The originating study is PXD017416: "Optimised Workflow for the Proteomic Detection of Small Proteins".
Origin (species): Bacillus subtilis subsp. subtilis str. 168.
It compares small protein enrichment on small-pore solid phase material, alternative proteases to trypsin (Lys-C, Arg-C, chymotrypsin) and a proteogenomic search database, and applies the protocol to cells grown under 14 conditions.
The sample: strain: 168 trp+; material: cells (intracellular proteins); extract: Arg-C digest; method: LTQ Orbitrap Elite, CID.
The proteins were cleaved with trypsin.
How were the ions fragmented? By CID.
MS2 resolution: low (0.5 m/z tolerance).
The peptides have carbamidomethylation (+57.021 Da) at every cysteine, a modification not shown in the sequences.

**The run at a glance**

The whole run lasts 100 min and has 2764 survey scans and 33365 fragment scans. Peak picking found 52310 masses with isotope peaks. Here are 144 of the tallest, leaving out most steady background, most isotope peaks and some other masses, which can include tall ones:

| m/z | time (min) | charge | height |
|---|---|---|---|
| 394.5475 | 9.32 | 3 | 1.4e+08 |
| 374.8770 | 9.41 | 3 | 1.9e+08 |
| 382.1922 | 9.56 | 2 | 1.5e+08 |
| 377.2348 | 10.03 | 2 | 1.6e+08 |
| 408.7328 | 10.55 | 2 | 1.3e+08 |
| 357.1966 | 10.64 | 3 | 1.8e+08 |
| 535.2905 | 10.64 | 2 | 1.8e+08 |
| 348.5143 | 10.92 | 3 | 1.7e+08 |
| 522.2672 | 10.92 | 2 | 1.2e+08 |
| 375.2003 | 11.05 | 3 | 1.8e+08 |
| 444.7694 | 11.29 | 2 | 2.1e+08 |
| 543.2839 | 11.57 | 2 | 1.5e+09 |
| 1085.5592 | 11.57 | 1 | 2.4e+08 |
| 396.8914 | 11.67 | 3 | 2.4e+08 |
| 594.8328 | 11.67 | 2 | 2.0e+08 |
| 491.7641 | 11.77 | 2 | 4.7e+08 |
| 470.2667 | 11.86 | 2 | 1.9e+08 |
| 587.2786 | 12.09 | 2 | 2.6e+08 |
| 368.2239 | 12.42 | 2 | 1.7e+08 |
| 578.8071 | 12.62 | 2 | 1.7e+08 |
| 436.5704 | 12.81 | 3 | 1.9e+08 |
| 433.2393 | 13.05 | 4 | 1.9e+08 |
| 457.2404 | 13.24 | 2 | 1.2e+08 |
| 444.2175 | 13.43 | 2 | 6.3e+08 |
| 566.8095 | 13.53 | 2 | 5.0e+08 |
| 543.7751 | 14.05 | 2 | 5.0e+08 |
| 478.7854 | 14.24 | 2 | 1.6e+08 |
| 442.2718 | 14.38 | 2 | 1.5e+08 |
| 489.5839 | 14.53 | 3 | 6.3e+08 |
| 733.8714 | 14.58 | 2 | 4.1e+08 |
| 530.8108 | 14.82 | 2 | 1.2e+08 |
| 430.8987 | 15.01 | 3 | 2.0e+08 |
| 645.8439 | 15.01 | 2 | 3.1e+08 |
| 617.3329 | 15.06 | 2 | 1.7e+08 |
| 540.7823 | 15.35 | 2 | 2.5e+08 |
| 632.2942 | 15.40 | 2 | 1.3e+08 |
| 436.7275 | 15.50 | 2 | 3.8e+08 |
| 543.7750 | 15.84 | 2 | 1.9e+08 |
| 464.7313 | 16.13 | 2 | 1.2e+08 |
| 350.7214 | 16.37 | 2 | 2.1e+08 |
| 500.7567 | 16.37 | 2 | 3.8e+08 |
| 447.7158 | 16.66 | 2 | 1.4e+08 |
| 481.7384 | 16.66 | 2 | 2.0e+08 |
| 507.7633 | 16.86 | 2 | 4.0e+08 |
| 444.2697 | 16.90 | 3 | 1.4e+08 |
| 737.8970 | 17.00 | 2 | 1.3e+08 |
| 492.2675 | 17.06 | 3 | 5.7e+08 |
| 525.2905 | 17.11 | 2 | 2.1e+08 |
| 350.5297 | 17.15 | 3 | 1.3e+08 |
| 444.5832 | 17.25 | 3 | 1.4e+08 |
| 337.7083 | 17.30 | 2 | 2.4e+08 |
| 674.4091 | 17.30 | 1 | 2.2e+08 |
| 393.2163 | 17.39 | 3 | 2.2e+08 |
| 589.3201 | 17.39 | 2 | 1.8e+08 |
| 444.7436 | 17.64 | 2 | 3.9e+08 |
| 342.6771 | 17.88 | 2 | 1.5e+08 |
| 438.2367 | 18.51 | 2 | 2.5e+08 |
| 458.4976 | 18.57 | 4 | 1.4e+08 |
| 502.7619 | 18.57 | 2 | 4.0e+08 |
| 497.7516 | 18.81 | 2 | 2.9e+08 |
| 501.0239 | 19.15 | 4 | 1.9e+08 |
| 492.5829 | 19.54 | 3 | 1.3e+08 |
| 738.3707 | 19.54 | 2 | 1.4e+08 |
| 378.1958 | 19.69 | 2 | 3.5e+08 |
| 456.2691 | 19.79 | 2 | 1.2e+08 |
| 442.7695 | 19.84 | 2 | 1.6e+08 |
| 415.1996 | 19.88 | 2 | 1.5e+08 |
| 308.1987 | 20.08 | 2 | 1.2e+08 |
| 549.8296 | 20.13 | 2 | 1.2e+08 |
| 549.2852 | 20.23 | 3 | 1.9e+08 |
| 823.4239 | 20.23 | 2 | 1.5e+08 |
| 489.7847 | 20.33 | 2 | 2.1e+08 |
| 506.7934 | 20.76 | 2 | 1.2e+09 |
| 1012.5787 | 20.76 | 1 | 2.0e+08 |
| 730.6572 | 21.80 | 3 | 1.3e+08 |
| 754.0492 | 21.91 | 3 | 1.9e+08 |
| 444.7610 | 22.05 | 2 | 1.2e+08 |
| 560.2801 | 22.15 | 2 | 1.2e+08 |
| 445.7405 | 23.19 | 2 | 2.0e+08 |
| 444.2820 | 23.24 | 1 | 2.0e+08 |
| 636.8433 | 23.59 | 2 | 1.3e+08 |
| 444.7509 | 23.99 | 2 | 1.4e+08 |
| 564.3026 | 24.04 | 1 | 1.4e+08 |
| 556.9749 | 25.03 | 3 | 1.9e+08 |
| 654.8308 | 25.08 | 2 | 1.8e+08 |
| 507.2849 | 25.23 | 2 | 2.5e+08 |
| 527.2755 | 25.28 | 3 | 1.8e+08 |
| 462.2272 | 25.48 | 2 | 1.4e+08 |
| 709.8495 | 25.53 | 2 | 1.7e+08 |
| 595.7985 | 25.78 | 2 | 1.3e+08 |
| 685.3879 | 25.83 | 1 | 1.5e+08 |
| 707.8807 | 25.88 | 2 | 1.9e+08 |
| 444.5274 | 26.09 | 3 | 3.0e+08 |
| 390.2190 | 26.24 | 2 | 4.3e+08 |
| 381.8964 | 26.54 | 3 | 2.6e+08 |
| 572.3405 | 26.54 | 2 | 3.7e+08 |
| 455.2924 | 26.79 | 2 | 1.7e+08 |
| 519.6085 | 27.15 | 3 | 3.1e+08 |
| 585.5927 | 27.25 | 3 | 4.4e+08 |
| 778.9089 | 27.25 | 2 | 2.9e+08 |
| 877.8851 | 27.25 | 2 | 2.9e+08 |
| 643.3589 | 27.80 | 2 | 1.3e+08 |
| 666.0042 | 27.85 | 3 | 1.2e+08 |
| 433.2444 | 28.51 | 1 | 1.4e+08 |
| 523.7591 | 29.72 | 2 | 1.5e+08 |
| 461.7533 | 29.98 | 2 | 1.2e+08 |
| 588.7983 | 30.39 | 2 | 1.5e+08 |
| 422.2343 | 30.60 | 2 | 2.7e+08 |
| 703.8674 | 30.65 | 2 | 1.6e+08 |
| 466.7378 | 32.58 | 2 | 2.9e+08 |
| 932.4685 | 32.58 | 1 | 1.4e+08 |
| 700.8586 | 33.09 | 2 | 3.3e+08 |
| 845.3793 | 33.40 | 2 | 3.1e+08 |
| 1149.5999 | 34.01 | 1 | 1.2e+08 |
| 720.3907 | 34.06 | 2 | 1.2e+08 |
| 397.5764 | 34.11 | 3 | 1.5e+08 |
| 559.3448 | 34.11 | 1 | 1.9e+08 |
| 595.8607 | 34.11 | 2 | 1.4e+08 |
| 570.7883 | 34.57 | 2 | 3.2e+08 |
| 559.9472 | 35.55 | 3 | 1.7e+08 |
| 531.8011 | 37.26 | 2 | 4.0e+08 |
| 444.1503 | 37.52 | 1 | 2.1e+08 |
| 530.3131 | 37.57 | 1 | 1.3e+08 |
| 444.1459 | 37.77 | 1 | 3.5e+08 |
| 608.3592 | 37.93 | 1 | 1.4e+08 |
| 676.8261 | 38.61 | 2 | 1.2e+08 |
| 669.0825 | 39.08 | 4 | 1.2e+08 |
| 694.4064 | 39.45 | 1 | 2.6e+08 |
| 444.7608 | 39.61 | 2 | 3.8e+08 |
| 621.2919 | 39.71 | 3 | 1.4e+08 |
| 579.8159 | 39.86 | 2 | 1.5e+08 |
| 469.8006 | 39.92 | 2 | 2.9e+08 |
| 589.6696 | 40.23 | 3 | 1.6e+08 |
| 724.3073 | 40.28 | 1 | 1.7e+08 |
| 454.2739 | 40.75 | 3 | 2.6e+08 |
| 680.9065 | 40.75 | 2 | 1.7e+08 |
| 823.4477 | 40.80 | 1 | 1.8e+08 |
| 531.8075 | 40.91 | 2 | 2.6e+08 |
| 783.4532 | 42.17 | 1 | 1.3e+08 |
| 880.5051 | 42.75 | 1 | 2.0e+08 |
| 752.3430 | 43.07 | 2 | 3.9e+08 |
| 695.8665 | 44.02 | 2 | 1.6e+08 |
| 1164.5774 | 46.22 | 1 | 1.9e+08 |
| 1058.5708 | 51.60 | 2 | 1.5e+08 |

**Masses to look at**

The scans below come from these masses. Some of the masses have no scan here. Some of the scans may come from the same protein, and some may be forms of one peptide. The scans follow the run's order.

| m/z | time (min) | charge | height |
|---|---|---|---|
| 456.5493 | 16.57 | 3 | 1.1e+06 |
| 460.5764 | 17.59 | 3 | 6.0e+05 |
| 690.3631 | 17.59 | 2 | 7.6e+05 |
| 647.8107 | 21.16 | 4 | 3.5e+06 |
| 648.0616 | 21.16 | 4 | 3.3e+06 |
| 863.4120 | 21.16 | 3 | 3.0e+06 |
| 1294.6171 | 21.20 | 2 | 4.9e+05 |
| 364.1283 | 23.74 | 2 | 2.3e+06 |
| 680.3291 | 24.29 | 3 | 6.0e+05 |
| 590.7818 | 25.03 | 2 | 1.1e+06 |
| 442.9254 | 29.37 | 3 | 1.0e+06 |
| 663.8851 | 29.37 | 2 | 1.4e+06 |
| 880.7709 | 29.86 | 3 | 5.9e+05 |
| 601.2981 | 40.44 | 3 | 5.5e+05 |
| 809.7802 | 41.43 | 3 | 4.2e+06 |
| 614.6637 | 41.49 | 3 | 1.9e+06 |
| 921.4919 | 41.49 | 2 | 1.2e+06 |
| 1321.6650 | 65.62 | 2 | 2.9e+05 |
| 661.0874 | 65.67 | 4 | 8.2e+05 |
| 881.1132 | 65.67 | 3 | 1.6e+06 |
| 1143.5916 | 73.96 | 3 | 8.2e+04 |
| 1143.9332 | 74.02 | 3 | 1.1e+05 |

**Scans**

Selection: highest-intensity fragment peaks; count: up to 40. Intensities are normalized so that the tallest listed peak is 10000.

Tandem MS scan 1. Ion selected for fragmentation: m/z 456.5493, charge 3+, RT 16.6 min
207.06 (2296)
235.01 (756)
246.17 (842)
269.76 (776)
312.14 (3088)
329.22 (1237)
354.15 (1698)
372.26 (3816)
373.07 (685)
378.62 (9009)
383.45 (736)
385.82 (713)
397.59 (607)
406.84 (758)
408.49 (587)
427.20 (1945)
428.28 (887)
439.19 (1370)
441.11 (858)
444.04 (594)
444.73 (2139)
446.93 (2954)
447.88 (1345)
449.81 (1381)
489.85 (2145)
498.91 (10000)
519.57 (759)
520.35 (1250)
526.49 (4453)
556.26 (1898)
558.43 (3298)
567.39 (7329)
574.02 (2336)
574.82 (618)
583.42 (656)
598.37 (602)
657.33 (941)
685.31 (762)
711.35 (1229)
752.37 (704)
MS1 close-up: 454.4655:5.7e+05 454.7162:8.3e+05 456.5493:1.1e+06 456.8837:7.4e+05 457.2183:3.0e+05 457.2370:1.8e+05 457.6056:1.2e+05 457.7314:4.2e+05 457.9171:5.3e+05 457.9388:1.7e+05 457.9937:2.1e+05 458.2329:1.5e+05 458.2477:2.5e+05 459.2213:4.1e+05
Fragment matches: 312.14: y2, 427.20: y3, 556.26: y4, 657.33: y5, 329.22: y5^2+, 385.82: y6^2+, 498.91: y8^2+, 567.39: y9^2+, 378.62: y9^3+, 372.26: b3, 598.37: b5, 711.35: b6, 406.84: b7^2+, 752.37: y6-H2O, 489.85: y8-H2O^2+, 558.43: y9-H2O^2+, 354.15: b3-H2O, 207.06: a2, 373.07: b3 isotope
Shortlist: {"SFHPELTEDHR": "99%"}

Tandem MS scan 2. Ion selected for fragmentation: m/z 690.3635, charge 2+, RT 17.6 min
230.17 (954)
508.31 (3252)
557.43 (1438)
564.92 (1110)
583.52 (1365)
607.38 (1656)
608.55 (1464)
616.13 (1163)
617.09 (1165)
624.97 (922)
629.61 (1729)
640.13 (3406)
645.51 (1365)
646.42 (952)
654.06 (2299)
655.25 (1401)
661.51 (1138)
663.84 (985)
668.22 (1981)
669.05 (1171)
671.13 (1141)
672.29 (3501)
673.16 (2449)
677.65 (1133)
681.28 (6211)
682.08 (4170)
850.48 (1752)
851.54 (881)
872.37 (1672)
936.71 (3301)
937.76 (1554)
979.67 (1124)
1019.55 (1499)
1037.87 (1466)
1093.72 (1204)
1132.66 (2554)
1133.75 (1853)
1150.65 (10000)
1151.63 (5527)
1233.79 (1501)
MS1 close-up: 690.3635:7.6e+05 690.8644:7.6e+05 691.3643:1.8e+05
Fragment matches: 508.31: y4, 607.38: y5, 850.48: y7, 979.67: y8, 1093.72: y9, 1150.65: y10, 640.13: y11^2+, 230.17: b2, 872.37: b8, 1019.55: b9, 1132.66: b10, 1233.79: b11, 681.28: precursor-H2O^2+, 851.54: y7 isotope, 1133.75: b10 isotope, 1151.63: y10 isotope
Shortlist: {"TKGNENEVFLTK": "99%"}

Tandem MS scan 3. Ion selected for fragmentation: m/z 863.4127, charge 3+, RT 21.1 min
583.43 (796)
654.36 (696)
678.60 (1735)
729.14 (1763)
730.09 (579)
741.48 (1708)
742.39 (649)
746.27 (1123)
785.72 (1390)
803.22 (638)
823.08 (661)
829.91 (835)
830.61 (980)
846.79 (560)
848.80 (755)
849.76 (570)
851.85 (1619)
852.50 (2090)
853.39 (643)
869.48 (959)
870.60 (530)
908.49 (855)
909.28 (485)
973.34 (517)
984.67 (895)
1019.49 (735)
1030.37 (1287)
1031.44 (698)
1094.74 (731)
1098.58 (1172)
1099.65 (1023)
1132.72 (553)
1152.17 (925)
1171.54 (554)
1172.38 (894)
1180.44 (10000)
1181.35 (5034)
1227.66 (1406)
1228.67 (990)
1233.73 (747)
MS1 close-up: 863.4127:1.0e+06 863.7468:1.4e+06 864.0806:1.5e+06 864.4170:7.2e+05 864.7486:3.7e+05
Relative to scan 2, this peptide measures about 1208.50 Da heavier. Shared peaks include scan 2's b9, b10 and b11.
Fragment matches: 583.43: y5, 654.36: y6, 741.48: y7, 869.48: y8, 984.67: y9, 1098.58: y10, 1227.66: y11, 678.60: y12^2+, 729.14: y13^2+, 785.72: y14^2+, 908.49: y16^2+, 973.34: y17^2+, 1030.37: y18^2+, 1094.74: y19^2+, 1180.44: y21^2+, 829.91: y22^3+, 1019.49: b9, 1132.72: b10, 1233.73: b11, 746.27: b13^2+, 803.22: b14^2+, 1172.38: b21^2+, 852.50: y8-NH3, 742.39: y7 isotope, 853.39: y8-NH3 isotope, 870.60: y8 isotope, 1099.65: y10 isotope, 1228.67: y11 isotope
Shortlist: {"TKGNENEVFLTKENDQSASYSAR": "99%"}

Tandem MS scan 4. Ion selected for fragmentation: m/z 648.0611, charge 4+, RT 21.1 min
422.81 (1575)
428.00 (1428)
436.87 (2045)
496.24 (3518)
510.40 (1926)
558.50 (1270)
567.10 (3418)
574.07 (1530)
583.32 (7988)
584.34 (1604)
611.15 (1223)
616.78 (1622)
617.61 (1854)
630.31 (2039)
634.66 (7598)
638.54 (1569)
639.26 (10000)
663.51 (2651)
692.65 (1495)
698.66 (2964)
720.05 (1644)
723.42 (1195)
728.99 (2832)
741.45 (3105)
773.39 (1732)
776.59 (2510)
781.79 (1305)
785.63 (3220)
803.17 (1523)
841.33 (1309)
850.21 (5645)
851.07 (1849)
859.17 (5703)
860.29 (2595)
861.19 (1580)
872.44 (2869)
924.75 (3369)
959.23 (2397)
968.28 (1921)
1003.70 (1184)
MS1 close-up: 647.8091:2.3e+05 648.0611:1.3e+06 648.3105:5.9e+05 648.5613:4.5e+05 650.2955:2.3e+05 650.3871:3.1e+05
Fragment matches: 496.24: y4, 583.32: y5, 741.45: y7, 728.99: y13^2+, 785.63: y14^2+, 859.17: y15^2+, 773.39: b7, 872.44: b8, 436.87: b8^2+, 510.40: b9^2+, 567.10: b10^2+, 617.61: b11^2+, 803.17: b14^2+, 924.75: b16^2+, 968.28: b17^2+, 1003.70: b18^2+, 698.66: b19^3+, 723.42: y7-H2O, 720.05: y13-H2O^2+, 584.34: y5 isotope
Shortlist: {"TKGNENEVFLTKENDQSASYSAR selected as M+1": "85%", "TKGNENEVFLTKEN(deam)DQSASYSAR": "10%"}
The extra dalton could be deamidation or an isotope peak.

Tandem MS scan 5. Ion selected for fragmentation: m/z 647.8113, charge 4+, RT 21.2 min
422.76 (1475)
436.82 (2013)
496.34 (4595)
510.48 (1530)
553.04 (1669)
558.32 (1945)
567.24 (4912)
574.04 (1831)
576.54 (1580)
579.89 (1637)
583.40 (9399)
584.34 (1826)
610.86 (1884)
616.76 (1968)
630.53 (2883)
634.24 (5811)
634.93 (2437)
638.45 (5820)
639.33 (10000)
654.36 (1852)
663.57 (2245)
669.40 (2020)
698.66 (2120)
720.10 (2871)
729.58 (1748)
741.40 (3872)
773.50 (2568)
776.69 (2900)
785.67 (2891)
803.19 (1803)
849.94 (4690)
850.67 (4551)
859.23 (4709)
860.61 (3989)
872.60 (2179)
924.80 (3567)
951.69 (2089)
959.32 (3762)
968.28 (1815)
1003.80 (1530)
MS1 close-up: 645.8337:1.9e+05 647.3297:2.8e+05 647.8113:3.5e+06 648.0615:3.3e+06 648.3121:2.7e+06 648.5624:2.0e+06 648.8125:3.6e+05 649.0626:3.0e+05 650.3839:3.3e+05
Same neutral mass as scan 3, at another charge and at about the same time. Shared peaks include that scan's b14^2+, y5, y6, y7 and y14^2+.
Fragment matches: 496.34: y4, 583.40: y5, 654.36: y6, 741.40: y7, 785.67: y14^2+, 859.23: y15^2+, 773.50: b7, 872.60: b8, 436.82: b8^2+, 510.48: b9^2+, 803.19: b14^2+, 860.61: b15^2+, 924.80: b16^2+, 968.28: b17^2+, 1003.80: b18^2+, 720.10: y13-H2O^2+, 669.40: y12-H2O^2+ or b18^3+, 584.34: y5 isotope
Shortlist: {"TKGNENEVFLTKENDQSASYSAR": "99%"}

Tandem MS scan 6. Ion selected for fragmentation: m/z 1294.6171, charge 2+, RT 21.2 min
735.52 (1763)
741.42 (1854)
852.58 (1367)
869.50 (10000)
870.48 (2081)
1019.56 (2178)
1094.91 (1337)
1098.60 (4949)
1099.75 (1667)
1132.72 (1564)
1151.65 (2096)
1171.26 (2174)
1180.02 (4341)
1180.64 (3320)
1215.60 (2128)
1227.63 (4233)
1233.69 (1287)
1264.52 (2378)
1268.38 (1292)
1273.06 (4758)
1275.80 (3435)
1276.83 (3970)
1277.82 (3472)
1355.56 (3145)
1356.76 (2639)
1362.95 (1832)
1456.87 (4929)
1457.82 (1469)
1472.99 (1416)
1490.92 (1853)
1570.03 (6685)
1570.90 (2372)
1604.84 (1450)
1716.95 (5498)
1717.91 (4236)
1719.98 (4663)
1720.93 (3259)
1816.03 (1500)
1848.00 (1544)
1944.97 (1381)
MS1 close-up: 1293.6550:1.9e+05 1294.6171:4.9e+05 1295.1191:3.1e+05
The same neutral mass as scan 3, in a different charge state and at about the same time. Recurring here: that scan's b10, b11, y7, y8, y10, y11, y19^2+ and y21^2+.
Fragment matches: 741.42: y7, 869.50: y8, 1098.60: y10, 1227.63: y11, 1355.56: y12, 1456.87: y13, 1570.03: y14, 1716.95: y15, 1816.03: y16, 1944.97: y17, 1094.91: y19^2+, 1151.65: y20^2+, 1180.02: y21^2+, 1019.56: b9, 1132.72: b10, 1233.69: b11, 1490.92: b13, 1604.84: b14, 1719.98: b15, 1848.00: b16, 852.58: y8-NH3, 1171.26: y21-H2O^2+, 1472.99: b13-H2O, 870.48: y8 isotope, 1099.75: y10 isotope, 1356.76: y12 isotope, 1457.82: y13 isotope, 1570.90: y14 isotope, 1717.91: y15 isotope, 1720.93: b15 isotope
Shortlist: {"TKGNENEVFLTKENDQSASYSAR": "99%"}

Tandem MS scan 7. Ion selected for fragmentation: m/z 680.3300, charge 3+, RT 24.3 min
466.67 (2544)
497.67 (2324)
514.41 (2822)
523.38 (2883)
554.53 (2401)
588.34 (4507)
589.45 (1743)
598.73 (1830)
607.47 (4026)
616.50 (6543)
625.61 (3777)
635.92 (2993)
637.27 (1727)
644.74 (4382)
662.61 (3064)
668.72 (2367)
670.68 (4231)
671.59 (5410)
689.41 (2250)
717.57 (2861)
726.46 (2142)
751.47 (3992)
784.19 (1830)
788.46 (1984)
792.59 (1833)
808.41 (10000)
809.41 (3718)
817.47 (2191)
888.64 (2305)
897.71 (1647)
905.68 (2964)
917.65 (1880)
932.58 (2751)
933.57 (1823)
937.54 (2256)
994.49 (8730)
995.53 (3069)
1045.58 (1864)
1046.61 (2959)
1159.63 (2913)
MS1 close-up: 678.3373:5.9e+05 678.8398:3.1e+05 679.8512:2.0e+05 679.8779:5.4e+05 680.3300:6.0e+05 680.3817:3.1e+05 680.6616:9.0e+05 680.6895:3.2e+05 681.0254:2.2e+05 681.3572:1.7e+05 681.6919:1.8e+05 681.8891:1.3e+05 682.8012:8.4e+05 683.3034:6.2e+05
Fragment matches: 751.47: y6, 808.41: y7, 937.54: y8, 994.49: y9, 497.67: y9^2+, 554.53: y10^2+, 662.61: y12^2+, 905.68: y16^2+, 817.47: b7, 932.58: b8, 466.67: b8^2+, 1045.58: b9, 523.38: b9^2+, 616.50: b11^2+, 644.74: b12^2+, 784.19: b14^2+, 897.71: b16^2+, 514.41: b9-H2O^2+, 607.47: b11-H2O^2+, 635.92: b12-H2O^2+, 888.64: b16-H2O^2+, 588.34: y5 or b5, 717.57: b13-H2O^2+ or y13-H2O^2+, 726.46: y13^2+ or b13^2+, 809.41: y7 isotope, 933.57: b8 isotope, 995.53: y9 isotope
Shortlist: {"TQKTEQTDIGEGYDNLAR": "99%"}

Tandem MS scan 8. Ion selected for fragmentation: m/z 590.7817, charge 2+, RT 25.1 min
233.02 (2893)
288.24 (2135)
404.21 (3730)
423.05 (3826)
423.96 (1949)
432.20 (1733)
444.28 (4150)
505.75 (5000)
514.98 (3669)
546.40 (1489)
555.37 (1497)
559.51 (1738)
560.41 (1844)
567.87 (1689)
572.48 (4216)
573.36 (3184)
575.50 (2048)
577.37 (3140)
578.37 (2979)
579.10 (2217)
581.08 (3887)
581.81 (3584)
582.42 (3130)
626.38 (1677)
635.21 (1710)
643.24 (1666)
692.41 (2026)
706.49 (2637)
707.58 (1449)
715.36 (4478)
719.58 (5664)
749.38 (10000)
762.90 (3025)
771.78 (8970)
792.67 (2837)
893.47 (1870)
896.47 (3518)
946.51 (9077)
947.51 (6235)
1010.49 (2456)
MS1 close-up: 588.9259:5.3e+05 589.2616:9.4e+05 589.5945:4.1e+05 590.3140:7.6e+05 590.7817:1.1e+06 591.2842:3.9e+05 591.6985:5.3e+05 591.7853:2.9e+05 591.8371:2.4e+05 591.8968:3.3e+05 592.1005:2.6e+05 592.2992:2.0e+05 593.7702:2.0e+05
Fragment matches: 288.24: y2, 577.37: y5, 692.41: y6, 749.38: y7, 896.47: y8, 1010.49: y9, 505.75: y9^2+, 432.20: b4, 893.47: b9, 560.41: y5-NH3, 581.81: precursor-H2O^2+
Shortlist: {"VANFGDSSDLR": "99%"}

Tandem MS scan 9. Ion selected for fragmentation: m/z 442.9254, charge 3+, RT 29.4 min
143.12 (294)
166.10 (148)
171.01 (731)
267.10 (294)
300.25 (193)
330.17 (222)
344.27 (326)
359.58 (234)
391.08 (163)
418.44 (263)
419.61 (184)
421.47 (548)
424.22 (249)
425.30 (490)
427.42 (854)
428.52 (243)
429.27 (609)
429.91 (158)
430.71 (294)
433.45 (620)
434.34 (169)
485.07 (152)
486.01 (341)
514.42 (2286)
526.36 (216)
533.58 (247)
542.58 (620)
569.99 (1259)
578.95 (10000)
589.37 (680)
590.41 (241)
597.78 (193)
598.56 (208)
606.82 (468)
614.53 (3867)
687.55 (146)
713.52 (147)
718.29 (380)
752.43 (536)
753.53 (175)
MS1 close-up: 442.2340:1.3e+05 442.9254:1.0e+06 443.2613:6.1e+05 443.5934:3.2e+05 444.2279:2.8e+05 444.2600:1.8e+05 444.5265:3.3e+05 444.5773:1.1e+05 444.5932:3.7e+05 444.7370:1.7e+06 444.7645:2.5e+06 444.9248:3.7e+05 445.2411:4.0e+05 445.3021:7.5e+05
Fragment matches: 344.27: y6^2+, 429.27: y8^2+, 486.01: y9^2+, 514.42: y10^2+, 578.95: y11^2+, 614.53: y12^2+, 171.01: b2, 569.99: y11-H2O^2+, 143.12: a2
Shortlist: {"VAEGLGLPIKKDS": "99%"}

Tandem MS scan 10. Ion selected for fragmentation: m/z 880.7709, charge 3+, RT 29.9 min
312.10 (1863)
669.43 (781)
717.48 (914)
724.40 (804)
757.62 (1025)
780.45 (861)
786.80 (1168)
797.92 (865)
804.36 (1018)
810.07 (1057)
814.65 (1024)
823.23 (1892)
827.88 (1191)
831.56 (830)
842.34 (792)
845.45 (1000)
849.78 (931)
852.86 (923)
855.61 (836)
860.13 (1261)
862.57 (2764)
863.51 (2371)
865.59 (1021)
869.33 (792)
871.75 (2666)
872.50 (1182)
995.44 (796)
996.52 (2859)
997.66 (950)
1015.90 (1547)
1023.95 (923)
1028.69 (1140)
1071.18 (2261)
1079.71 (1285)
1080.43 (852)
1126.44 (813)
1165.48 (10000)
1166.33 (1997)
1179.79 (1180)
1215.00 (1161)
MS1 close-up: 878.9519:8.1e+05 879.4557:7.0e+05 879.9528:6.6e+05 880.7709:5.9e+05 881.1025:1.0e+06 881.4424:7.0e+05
Fragment matches: 312.10: y2, 996.52: y8, 849.78: y14^2+, 1015.90: y17^2+, 1079.71: y18^2+, 1215.00: y21^2+, 823.23: b15^2+, 871.75: b16^2+, 1165.48: b21^2+, 862.57: b16-H2O^2+, 997.66: y8 isotope
Shortlist: {"IVAAKQGQFLGCSFHPELTEDHR": "90%"}

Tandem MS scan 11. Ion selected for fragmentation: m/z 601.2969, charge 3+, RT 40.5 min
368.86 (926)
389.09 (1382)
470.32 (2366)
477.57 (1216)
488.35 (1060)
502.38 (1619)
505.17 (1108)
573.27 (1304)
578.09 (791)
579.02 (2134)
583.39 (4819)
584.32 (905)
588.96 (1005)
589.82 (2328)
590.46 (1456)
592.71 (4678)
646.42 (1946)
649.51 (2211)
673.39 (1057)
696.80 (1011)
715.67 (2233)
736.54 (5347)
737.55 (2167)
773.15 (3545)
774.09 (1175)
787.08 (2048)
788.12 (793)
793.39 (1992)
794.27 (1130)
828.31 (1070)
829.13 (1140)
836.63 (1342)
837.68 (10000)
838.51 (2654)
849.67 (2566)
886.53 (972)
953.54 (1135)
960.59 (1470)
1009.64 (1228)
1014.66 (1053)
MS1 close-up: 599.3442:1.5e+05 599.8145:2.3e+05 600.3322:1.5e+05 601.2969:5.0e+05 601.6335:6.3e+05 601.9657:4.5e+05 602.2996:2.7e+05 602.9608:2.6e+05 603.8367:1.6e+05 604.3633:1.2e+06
Fragment matches: 502.38: y4, 649.51: y5, 736.54: y6, 368.86: y6^2+, 849.67: y7, 1009.64: y8, 579.02: y9^2+, 715.67: y11^2+, 773.15: y12^2+, 837.68: y13^2+, 646.42: b5, 793.39: b6, 953.54: b7, 477.57: b7^2+ or y11^3+, 737.55: y6 isotope, 794.27: b6 isotope
Shortlist: {"KEDCLFCLSFLNKK": "99%"}

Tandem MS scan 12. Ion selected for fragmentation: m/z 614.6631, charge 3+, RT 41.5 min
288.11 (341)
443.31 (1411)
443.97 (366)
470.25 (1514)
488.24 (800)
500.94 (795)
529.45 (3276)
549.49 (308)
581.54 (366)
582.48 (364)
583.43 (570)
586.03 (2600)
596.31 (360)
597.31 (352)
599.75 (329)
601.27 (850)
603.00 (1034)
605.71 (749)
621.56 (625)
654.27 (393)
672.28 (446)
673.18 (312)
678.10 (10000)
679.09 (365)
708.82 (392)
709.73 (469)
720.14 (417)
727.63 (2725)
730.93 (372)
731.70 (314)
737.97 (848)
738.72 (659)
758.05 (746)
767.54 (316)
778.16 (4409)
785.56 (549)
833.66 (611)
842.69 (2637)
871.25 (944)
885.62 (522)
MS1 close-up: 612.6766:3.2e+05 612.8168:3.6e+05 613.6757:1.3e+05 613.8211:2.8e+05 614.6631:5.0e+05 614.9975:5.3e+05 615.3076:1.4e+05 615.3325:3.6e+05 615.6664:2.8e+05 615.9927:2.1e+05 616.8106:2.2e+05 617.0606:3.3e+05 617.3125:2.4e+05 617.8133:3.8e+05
Fragment matches: 885.62: y8, 443.31: y8^2+, 500.94: y9^2+, 529.45: y10^2+, 586.03: y11^2+, 621.56: y12^2+, 678.10: y13^2+, 727.63: y14^2+, 778.16: y15^2+, 871.25: y17^2+, 288.11: b3, 488.24: b5, 601.27: b6, 672.28: b7, 785.56: b8, 583.43: b6-H2O, 767.54: b8-H2O, 470.25: b5-H2O or b10-H2O^2+, 842.69: y16^2+ or b9
Shortlist: {"TGETVIAIGDPLGKDLSR": "99%"}

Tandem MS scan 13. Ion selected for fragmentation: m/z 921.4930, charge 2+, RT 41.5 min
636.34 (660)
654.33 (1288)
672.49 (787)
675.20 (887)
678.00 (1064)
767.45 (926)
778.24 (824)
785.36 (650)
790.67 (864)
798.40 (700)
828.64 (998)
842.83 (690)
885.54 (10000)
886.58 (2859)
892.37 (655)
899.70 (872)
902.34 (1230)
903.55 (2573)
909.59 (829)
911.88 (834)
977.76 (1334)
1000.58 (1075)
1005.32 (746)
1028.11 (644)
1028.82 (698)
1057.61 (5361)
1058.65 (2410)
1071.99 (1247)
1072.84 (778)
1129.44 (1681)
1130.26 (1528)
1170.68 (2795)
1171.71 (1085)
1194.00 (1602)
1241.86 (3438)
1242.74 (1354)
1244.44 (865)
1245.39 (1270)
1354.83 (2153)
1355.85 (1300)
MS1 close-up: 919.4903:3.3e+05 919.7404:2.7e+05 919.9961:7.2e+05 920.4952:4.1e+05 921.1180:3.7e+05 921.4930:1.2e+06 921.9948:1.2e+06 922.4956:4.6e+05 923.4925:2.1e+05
Same neutral mass as scan 12, at another charge and at about the same time. Recurring here: that scan's b7, b8, y8, y13^2+ and y15^2+.
Fragment matches: 885.54: y8, 1000.58: y9, 1057.61: y10, 1170.68: y11, 1241.86: y12, 1354.83: y13, 678.00: y13^2+, 778.24: y15^2+, 842.83: y16^2+, 672.49: b7, 785.36: b8, 654.33: b7-H2O, 767.45: b8-H2O, 886.58: y8 isotope, 1058.65: y10 isotope, 1171.71: y11 isotope, 1242.74: y12 isotope, 1355.85: y13 isotope
Shortlist: {"TGETVIAIGDPLGKDLSR": "99%"}

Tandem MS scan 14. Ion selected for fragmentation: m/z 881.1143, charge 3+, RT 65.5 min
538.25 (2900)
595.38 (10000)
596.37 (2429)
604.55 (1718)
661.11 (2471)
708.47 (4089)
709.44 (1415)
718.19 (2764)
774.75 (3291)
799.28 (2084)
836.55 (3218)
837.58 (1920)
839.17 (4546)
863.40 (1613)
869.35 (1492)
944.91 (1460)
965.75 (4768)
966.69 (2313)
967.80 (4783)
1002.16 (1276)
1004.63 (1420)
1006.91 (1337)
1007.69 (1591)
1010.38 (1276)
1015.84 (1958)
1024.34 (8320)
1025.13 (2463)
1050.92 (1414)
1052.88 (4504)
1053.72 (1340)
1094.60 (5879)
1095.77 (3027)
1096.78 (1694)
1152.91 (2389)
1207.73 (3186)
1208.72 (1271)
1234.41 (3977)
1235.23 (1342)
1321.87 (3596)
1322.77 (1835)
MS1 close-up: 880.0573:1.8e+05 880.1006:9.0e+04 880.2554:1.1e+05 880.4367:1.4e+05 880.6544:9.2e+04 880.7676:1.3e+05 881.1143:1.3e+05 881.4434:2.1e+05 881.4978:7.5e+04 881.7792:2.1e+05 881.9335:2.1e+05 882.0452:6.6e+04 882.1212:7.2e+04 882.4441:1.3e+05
Fragment matches: 538.25: y4, 595.38: y5, 708.47: y6, 836.55: y7, 965.75: y8, 1094.60: y9, 1321.87: y11, 799.28: y20^3+, 1007.69: b8, 661.11: b11^2+, 774.75: b13^2+, 839.17: b14^2+, 967.80: b16^2+, 1024.34: b17^2+, 1052.88: b18^2+, 1152.91: b20^2+, 1234.41: b21^2+, 604.55: b10^2+ or y10^2+, 718.19: y12^2+ or b12^2+, 1207.73: y10 or b10, 596.37: y5 isotope, 709.44: y6 isotope, 837.58: y7 isotope, 966.69: y8 isotope, 1095.77: y9 isotope, 1322.77: y11 isotope
Shortlist: {"MDKKELFDTVINLEEQIGSLYR": "99%"}

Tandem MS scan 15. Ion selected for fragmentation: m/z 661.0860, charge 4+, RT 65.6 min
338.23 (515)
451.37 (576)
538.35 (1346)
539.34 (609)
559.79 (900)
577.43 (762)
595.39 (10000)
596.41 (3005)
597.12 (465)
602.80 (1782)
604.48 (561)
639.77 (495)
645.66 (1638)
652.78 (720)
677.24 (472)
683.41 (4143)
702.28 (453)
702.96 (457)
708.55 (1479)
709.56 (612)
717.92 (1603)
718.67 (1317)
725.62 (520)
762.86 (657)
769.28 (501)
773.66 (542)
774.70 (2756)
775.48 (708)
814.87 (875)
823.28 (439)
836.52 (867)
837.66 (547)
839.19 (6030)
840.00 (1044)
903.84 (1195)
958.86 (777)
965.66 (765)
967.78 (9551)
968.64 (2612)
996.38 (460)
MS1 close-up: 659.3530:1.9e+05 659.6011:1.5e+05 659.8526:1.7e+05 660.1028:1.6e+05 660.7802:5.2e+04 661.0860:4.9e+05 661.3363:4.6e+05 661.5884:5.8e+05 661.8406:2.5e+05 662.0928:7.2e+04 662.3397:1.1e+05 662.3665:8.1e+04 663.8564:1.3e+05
Same neutral mass as scan 14, at another charge and at about the same time. Recurring here: scan 14's b13^2+, b14^2+, b16^2+, y4, y5, y6, y7 and y8.
Fragment matches: 338.23: y2, 451.37: y3, 538.35: y4, 595.39: y5, 708.55: y6, 836.52: y7, 965.66: y8, 774.70: b13^2+, 839.19: b14^2+, 559.79: b14^3+, 903.84: b15^2+, 602.80: b15^3+, 967.78: b16^2+, 645.66: b16^3+, 683.41: b17^3+, 577.43: y5-H2O, 717.92: b12^2+ or y12^2+, 539.34: y4 isotope, 596.41: y5 isotope, 709.56: y6 isotope, 837.66: y7 isotope
Shortlist: {"MDKKELFDTVINLEEQIGSLYR": "99%"}

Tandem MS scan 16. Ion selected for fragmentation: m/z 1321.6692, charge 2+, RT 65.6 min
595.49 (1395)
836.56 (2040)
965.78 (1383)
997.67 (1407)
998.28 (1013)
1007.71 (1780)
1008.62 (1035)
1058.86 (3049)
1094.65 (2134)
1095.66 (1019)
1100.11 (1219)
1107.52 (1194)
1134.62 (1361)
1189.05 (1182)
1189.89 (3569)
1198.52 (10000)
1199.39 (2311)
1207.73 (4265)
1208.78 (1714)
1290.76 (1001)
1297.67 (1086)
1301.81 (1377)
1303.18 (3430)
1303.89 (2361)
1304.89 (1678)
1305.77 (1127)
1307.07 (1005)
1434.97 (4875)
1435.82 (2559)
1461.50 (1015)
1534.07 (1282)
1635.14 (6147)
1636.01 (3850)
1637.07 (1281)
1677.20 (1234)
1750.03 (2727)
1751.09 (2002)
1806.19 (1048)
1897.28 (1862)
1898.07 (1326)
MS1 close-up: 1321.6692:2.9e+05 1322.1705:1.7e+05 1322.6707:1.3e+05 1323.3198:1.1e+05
Fragment matches: 595.49: y5, 836.56: y7, 965.78: y8, 1094.65: y9, 1636.01: y14, 1898.07: y16, 1134.62: y19^2+, 1198.52: y20^2+, 1007.71: b8, 1189.89: y20-H2O^2+ or b10-H2O, 1207.73: y10 or b10, 1435.82: y12 or b12, 1008.62: b8 isotope, 1095.66: y9 isotope, 1637.07: y14 isotope
Shortlist: {"MDKKELFDTVIN(deam)LEEQIGSLYR": "40%", "MDKKELFDTVINLEEQIGSLYR selected as M+1": "30%", "MDKKELFDTVINLEEQ(deam)IGSLYR": "20%"}
The extra dalton could be deamidation or an isotope peak.

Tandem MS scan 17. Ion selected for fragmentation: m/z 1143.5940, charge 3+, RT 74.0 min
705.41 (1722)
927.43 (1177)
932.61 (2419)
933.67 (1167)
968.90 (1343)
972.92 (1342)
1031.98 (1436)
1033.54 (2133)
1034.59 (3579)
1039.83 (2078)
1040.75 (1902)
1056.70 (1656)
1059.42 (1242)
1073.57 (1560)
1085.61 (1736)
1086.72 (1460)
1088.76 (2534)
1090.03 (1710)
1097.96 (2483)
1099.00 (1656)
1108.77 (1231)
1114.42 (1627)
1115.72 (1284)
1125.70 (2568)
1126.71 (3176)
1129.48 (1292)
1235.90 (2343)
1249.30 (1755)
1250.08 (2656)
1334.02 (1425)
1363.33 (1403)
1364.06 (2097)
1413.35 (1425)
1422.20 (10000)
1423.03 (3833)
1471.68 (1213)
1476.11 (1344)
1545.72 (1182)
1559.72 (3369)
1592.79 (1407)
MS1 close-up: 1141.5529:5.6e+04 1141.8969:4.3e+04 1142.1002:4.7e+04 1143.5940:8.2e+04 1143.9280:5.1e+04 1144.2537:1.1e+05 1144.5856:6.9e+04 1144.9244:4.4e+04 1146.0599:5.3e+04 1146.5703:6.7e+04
Fragment matches: 705.41: y7, 932.61: y9, 1088.76: y11, 1235.90: y12, 1559.72: y29^2+, 1033.54: b19^2+, 1097.96: b20^2+, 1249.30: b23^2+, 1592.79: b30^2+
Shortlist: {"LVVPGVEQALDQFKLEVAQEFGVNLGSDTVAR": "90%"}

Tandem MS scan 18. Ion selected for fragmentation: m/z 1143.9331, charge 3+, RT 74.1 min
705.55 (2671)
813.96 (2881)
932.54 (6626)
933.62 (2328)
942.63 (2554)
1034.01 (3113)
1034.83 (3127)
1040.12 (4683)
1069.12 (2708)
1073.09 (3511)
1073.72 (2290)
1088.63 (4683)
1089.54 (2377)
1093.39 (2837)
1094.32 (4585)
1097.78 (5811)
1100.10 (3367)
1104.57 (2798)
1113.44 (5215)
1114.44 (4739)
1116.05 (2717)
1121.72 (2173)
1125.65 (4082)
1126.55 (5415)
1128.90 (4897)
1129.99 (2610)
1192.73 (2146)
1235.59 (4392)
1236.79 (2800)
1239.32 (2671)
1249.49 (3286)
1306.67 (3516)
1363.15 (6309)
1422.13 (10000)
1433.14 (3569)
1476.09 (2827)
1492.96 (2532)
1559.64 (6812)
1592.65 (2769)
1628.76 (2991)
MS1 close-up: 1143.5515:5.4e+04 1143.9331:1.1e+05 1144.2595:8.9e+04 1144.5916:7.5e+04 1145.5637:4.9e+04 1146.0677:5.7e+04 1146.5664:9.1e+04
Fragment matches: 705.55: y7, 932.54: y9, 1088.63: y11, 1235.59: y12, 1433.14: y26^2+, 1559.64: y29^2+, 1121.72: b11, 1034.01: b19^2+, 1249.49: b23^2+, 1306.67: b24^2+, 1363.15: b25^2+, 1592.65: b30^2+, 1628.76: b31^2+, 1104.57: b11-NH3, 1492.96: b28^2+ or y14, 933.62: y9 isotope, 1089.54: y11 isotope, 1236.79: y12 isotope
Shortlist: {"LVVPGVEQALDQ(deam)FKLEVAQEFGVNLGSDTVAR": "35%", "LVVPGVEQALDQFKLEVAQ(deam)EFGVNLGSDTVAR": "25%", "LVVPGVEQ(deam)ALDQFKLEVAQEFGVNLGSDTVAR": "15%", "LVVPGVEQALDQFKLEVAQEFGVNLGSDTVAR selected as M+1": "5%"}

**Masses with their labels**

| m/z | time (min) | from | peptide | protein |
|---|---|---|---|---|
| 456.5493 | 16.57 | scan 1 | SFHPELTEDHR | pdxT |
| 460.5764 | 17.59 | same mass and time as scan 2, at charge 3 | TKGNENEVFLTK | htrA |
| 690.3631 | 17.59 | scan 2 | TKGNENEVFLTK | htrA |
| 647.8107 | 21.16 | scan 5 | TKGNENEVFLTKENDQSASYSAR | htrA |
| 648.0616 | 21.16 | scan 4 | TKGNENEVFLTKENDQSASYSAR selected as M+1 | htrA |
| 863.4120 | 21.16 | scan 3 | TKGNENEVFLTKENDQSASYSAR | htrA |
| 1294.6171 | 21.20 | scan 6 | TKGNENEVFLTKENDQSASYSAR | htrA |
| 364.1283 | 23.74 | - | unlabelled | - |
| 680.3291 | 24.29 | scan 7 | TQKTEQTDIGEGYDNLAR | yabA |
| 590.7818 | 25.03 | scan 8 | VANFGDSSDLR | htrA |
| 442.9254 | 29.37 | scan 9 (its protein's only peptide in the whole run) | VAEGLGLPIKKDS | katA (rests on one peptide) |
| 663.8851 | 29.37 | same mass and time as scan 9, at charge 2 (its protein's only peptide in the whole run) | VAEGLGLPIKKDS | katA (rests on one peptide) |
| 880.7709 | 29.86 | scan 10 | IVAAKQGQFLGCSFHPELTEDHR | pdxT |
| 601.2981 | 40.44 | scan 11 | KEDCLFCLSFLNKK | yabA |
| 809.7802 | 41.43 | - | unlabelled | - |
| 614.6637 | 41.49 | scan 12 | TGETVIAIGDPLGKDLSR | htrA |
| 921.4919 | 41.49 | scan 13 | TGETVIAIGDPLGKDLSR | htrA |
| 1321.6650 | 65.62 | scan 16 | MDKKELFDTVIN(deam)LEEQIGSLYR (uncertain) | yabA |
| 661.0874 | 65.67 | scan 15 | MDKKELFDTVINLEEQIGSLYR | yabA |
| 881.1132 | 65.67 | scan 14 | MDKKELFDTVINLEEQIGSLYR | yabA |
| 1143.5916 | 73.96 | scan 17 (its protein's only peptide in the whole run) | LVVPGVEQALDQFKLEVAQEFGVNLGSDTVAR | sspD (rests on one peptide) |
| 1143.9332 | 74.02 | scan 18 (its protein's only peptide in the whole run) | LVVPGVEQALDQ(deam)FKLEVAQEFGVNLGSDTVAR (modification uncertain) | sspD (rests on one peptide) |

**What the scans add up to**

- Scans 1 and 10: 2 peptides of Pyridoxal 5'-phosphate synthase subunit PdxT (pdxT, P37528). These scans cover residues 156-178 of its 196 residues.
- Scans 2, 3, 4, 5, 6, 8, 12 and 13: 4 peptides of Serine protease Do-like HtrA (htrA, O34358). These scans cover residues 10-32 and 223-251 of its 449 residues.
- Scans 7, 11, 14, 15 and 16: 3 peptides of Replication initiation control protein YabA (yabA, P37542). These scans cover residues 1-22, 71-88 and 106-119 of its 119 residues.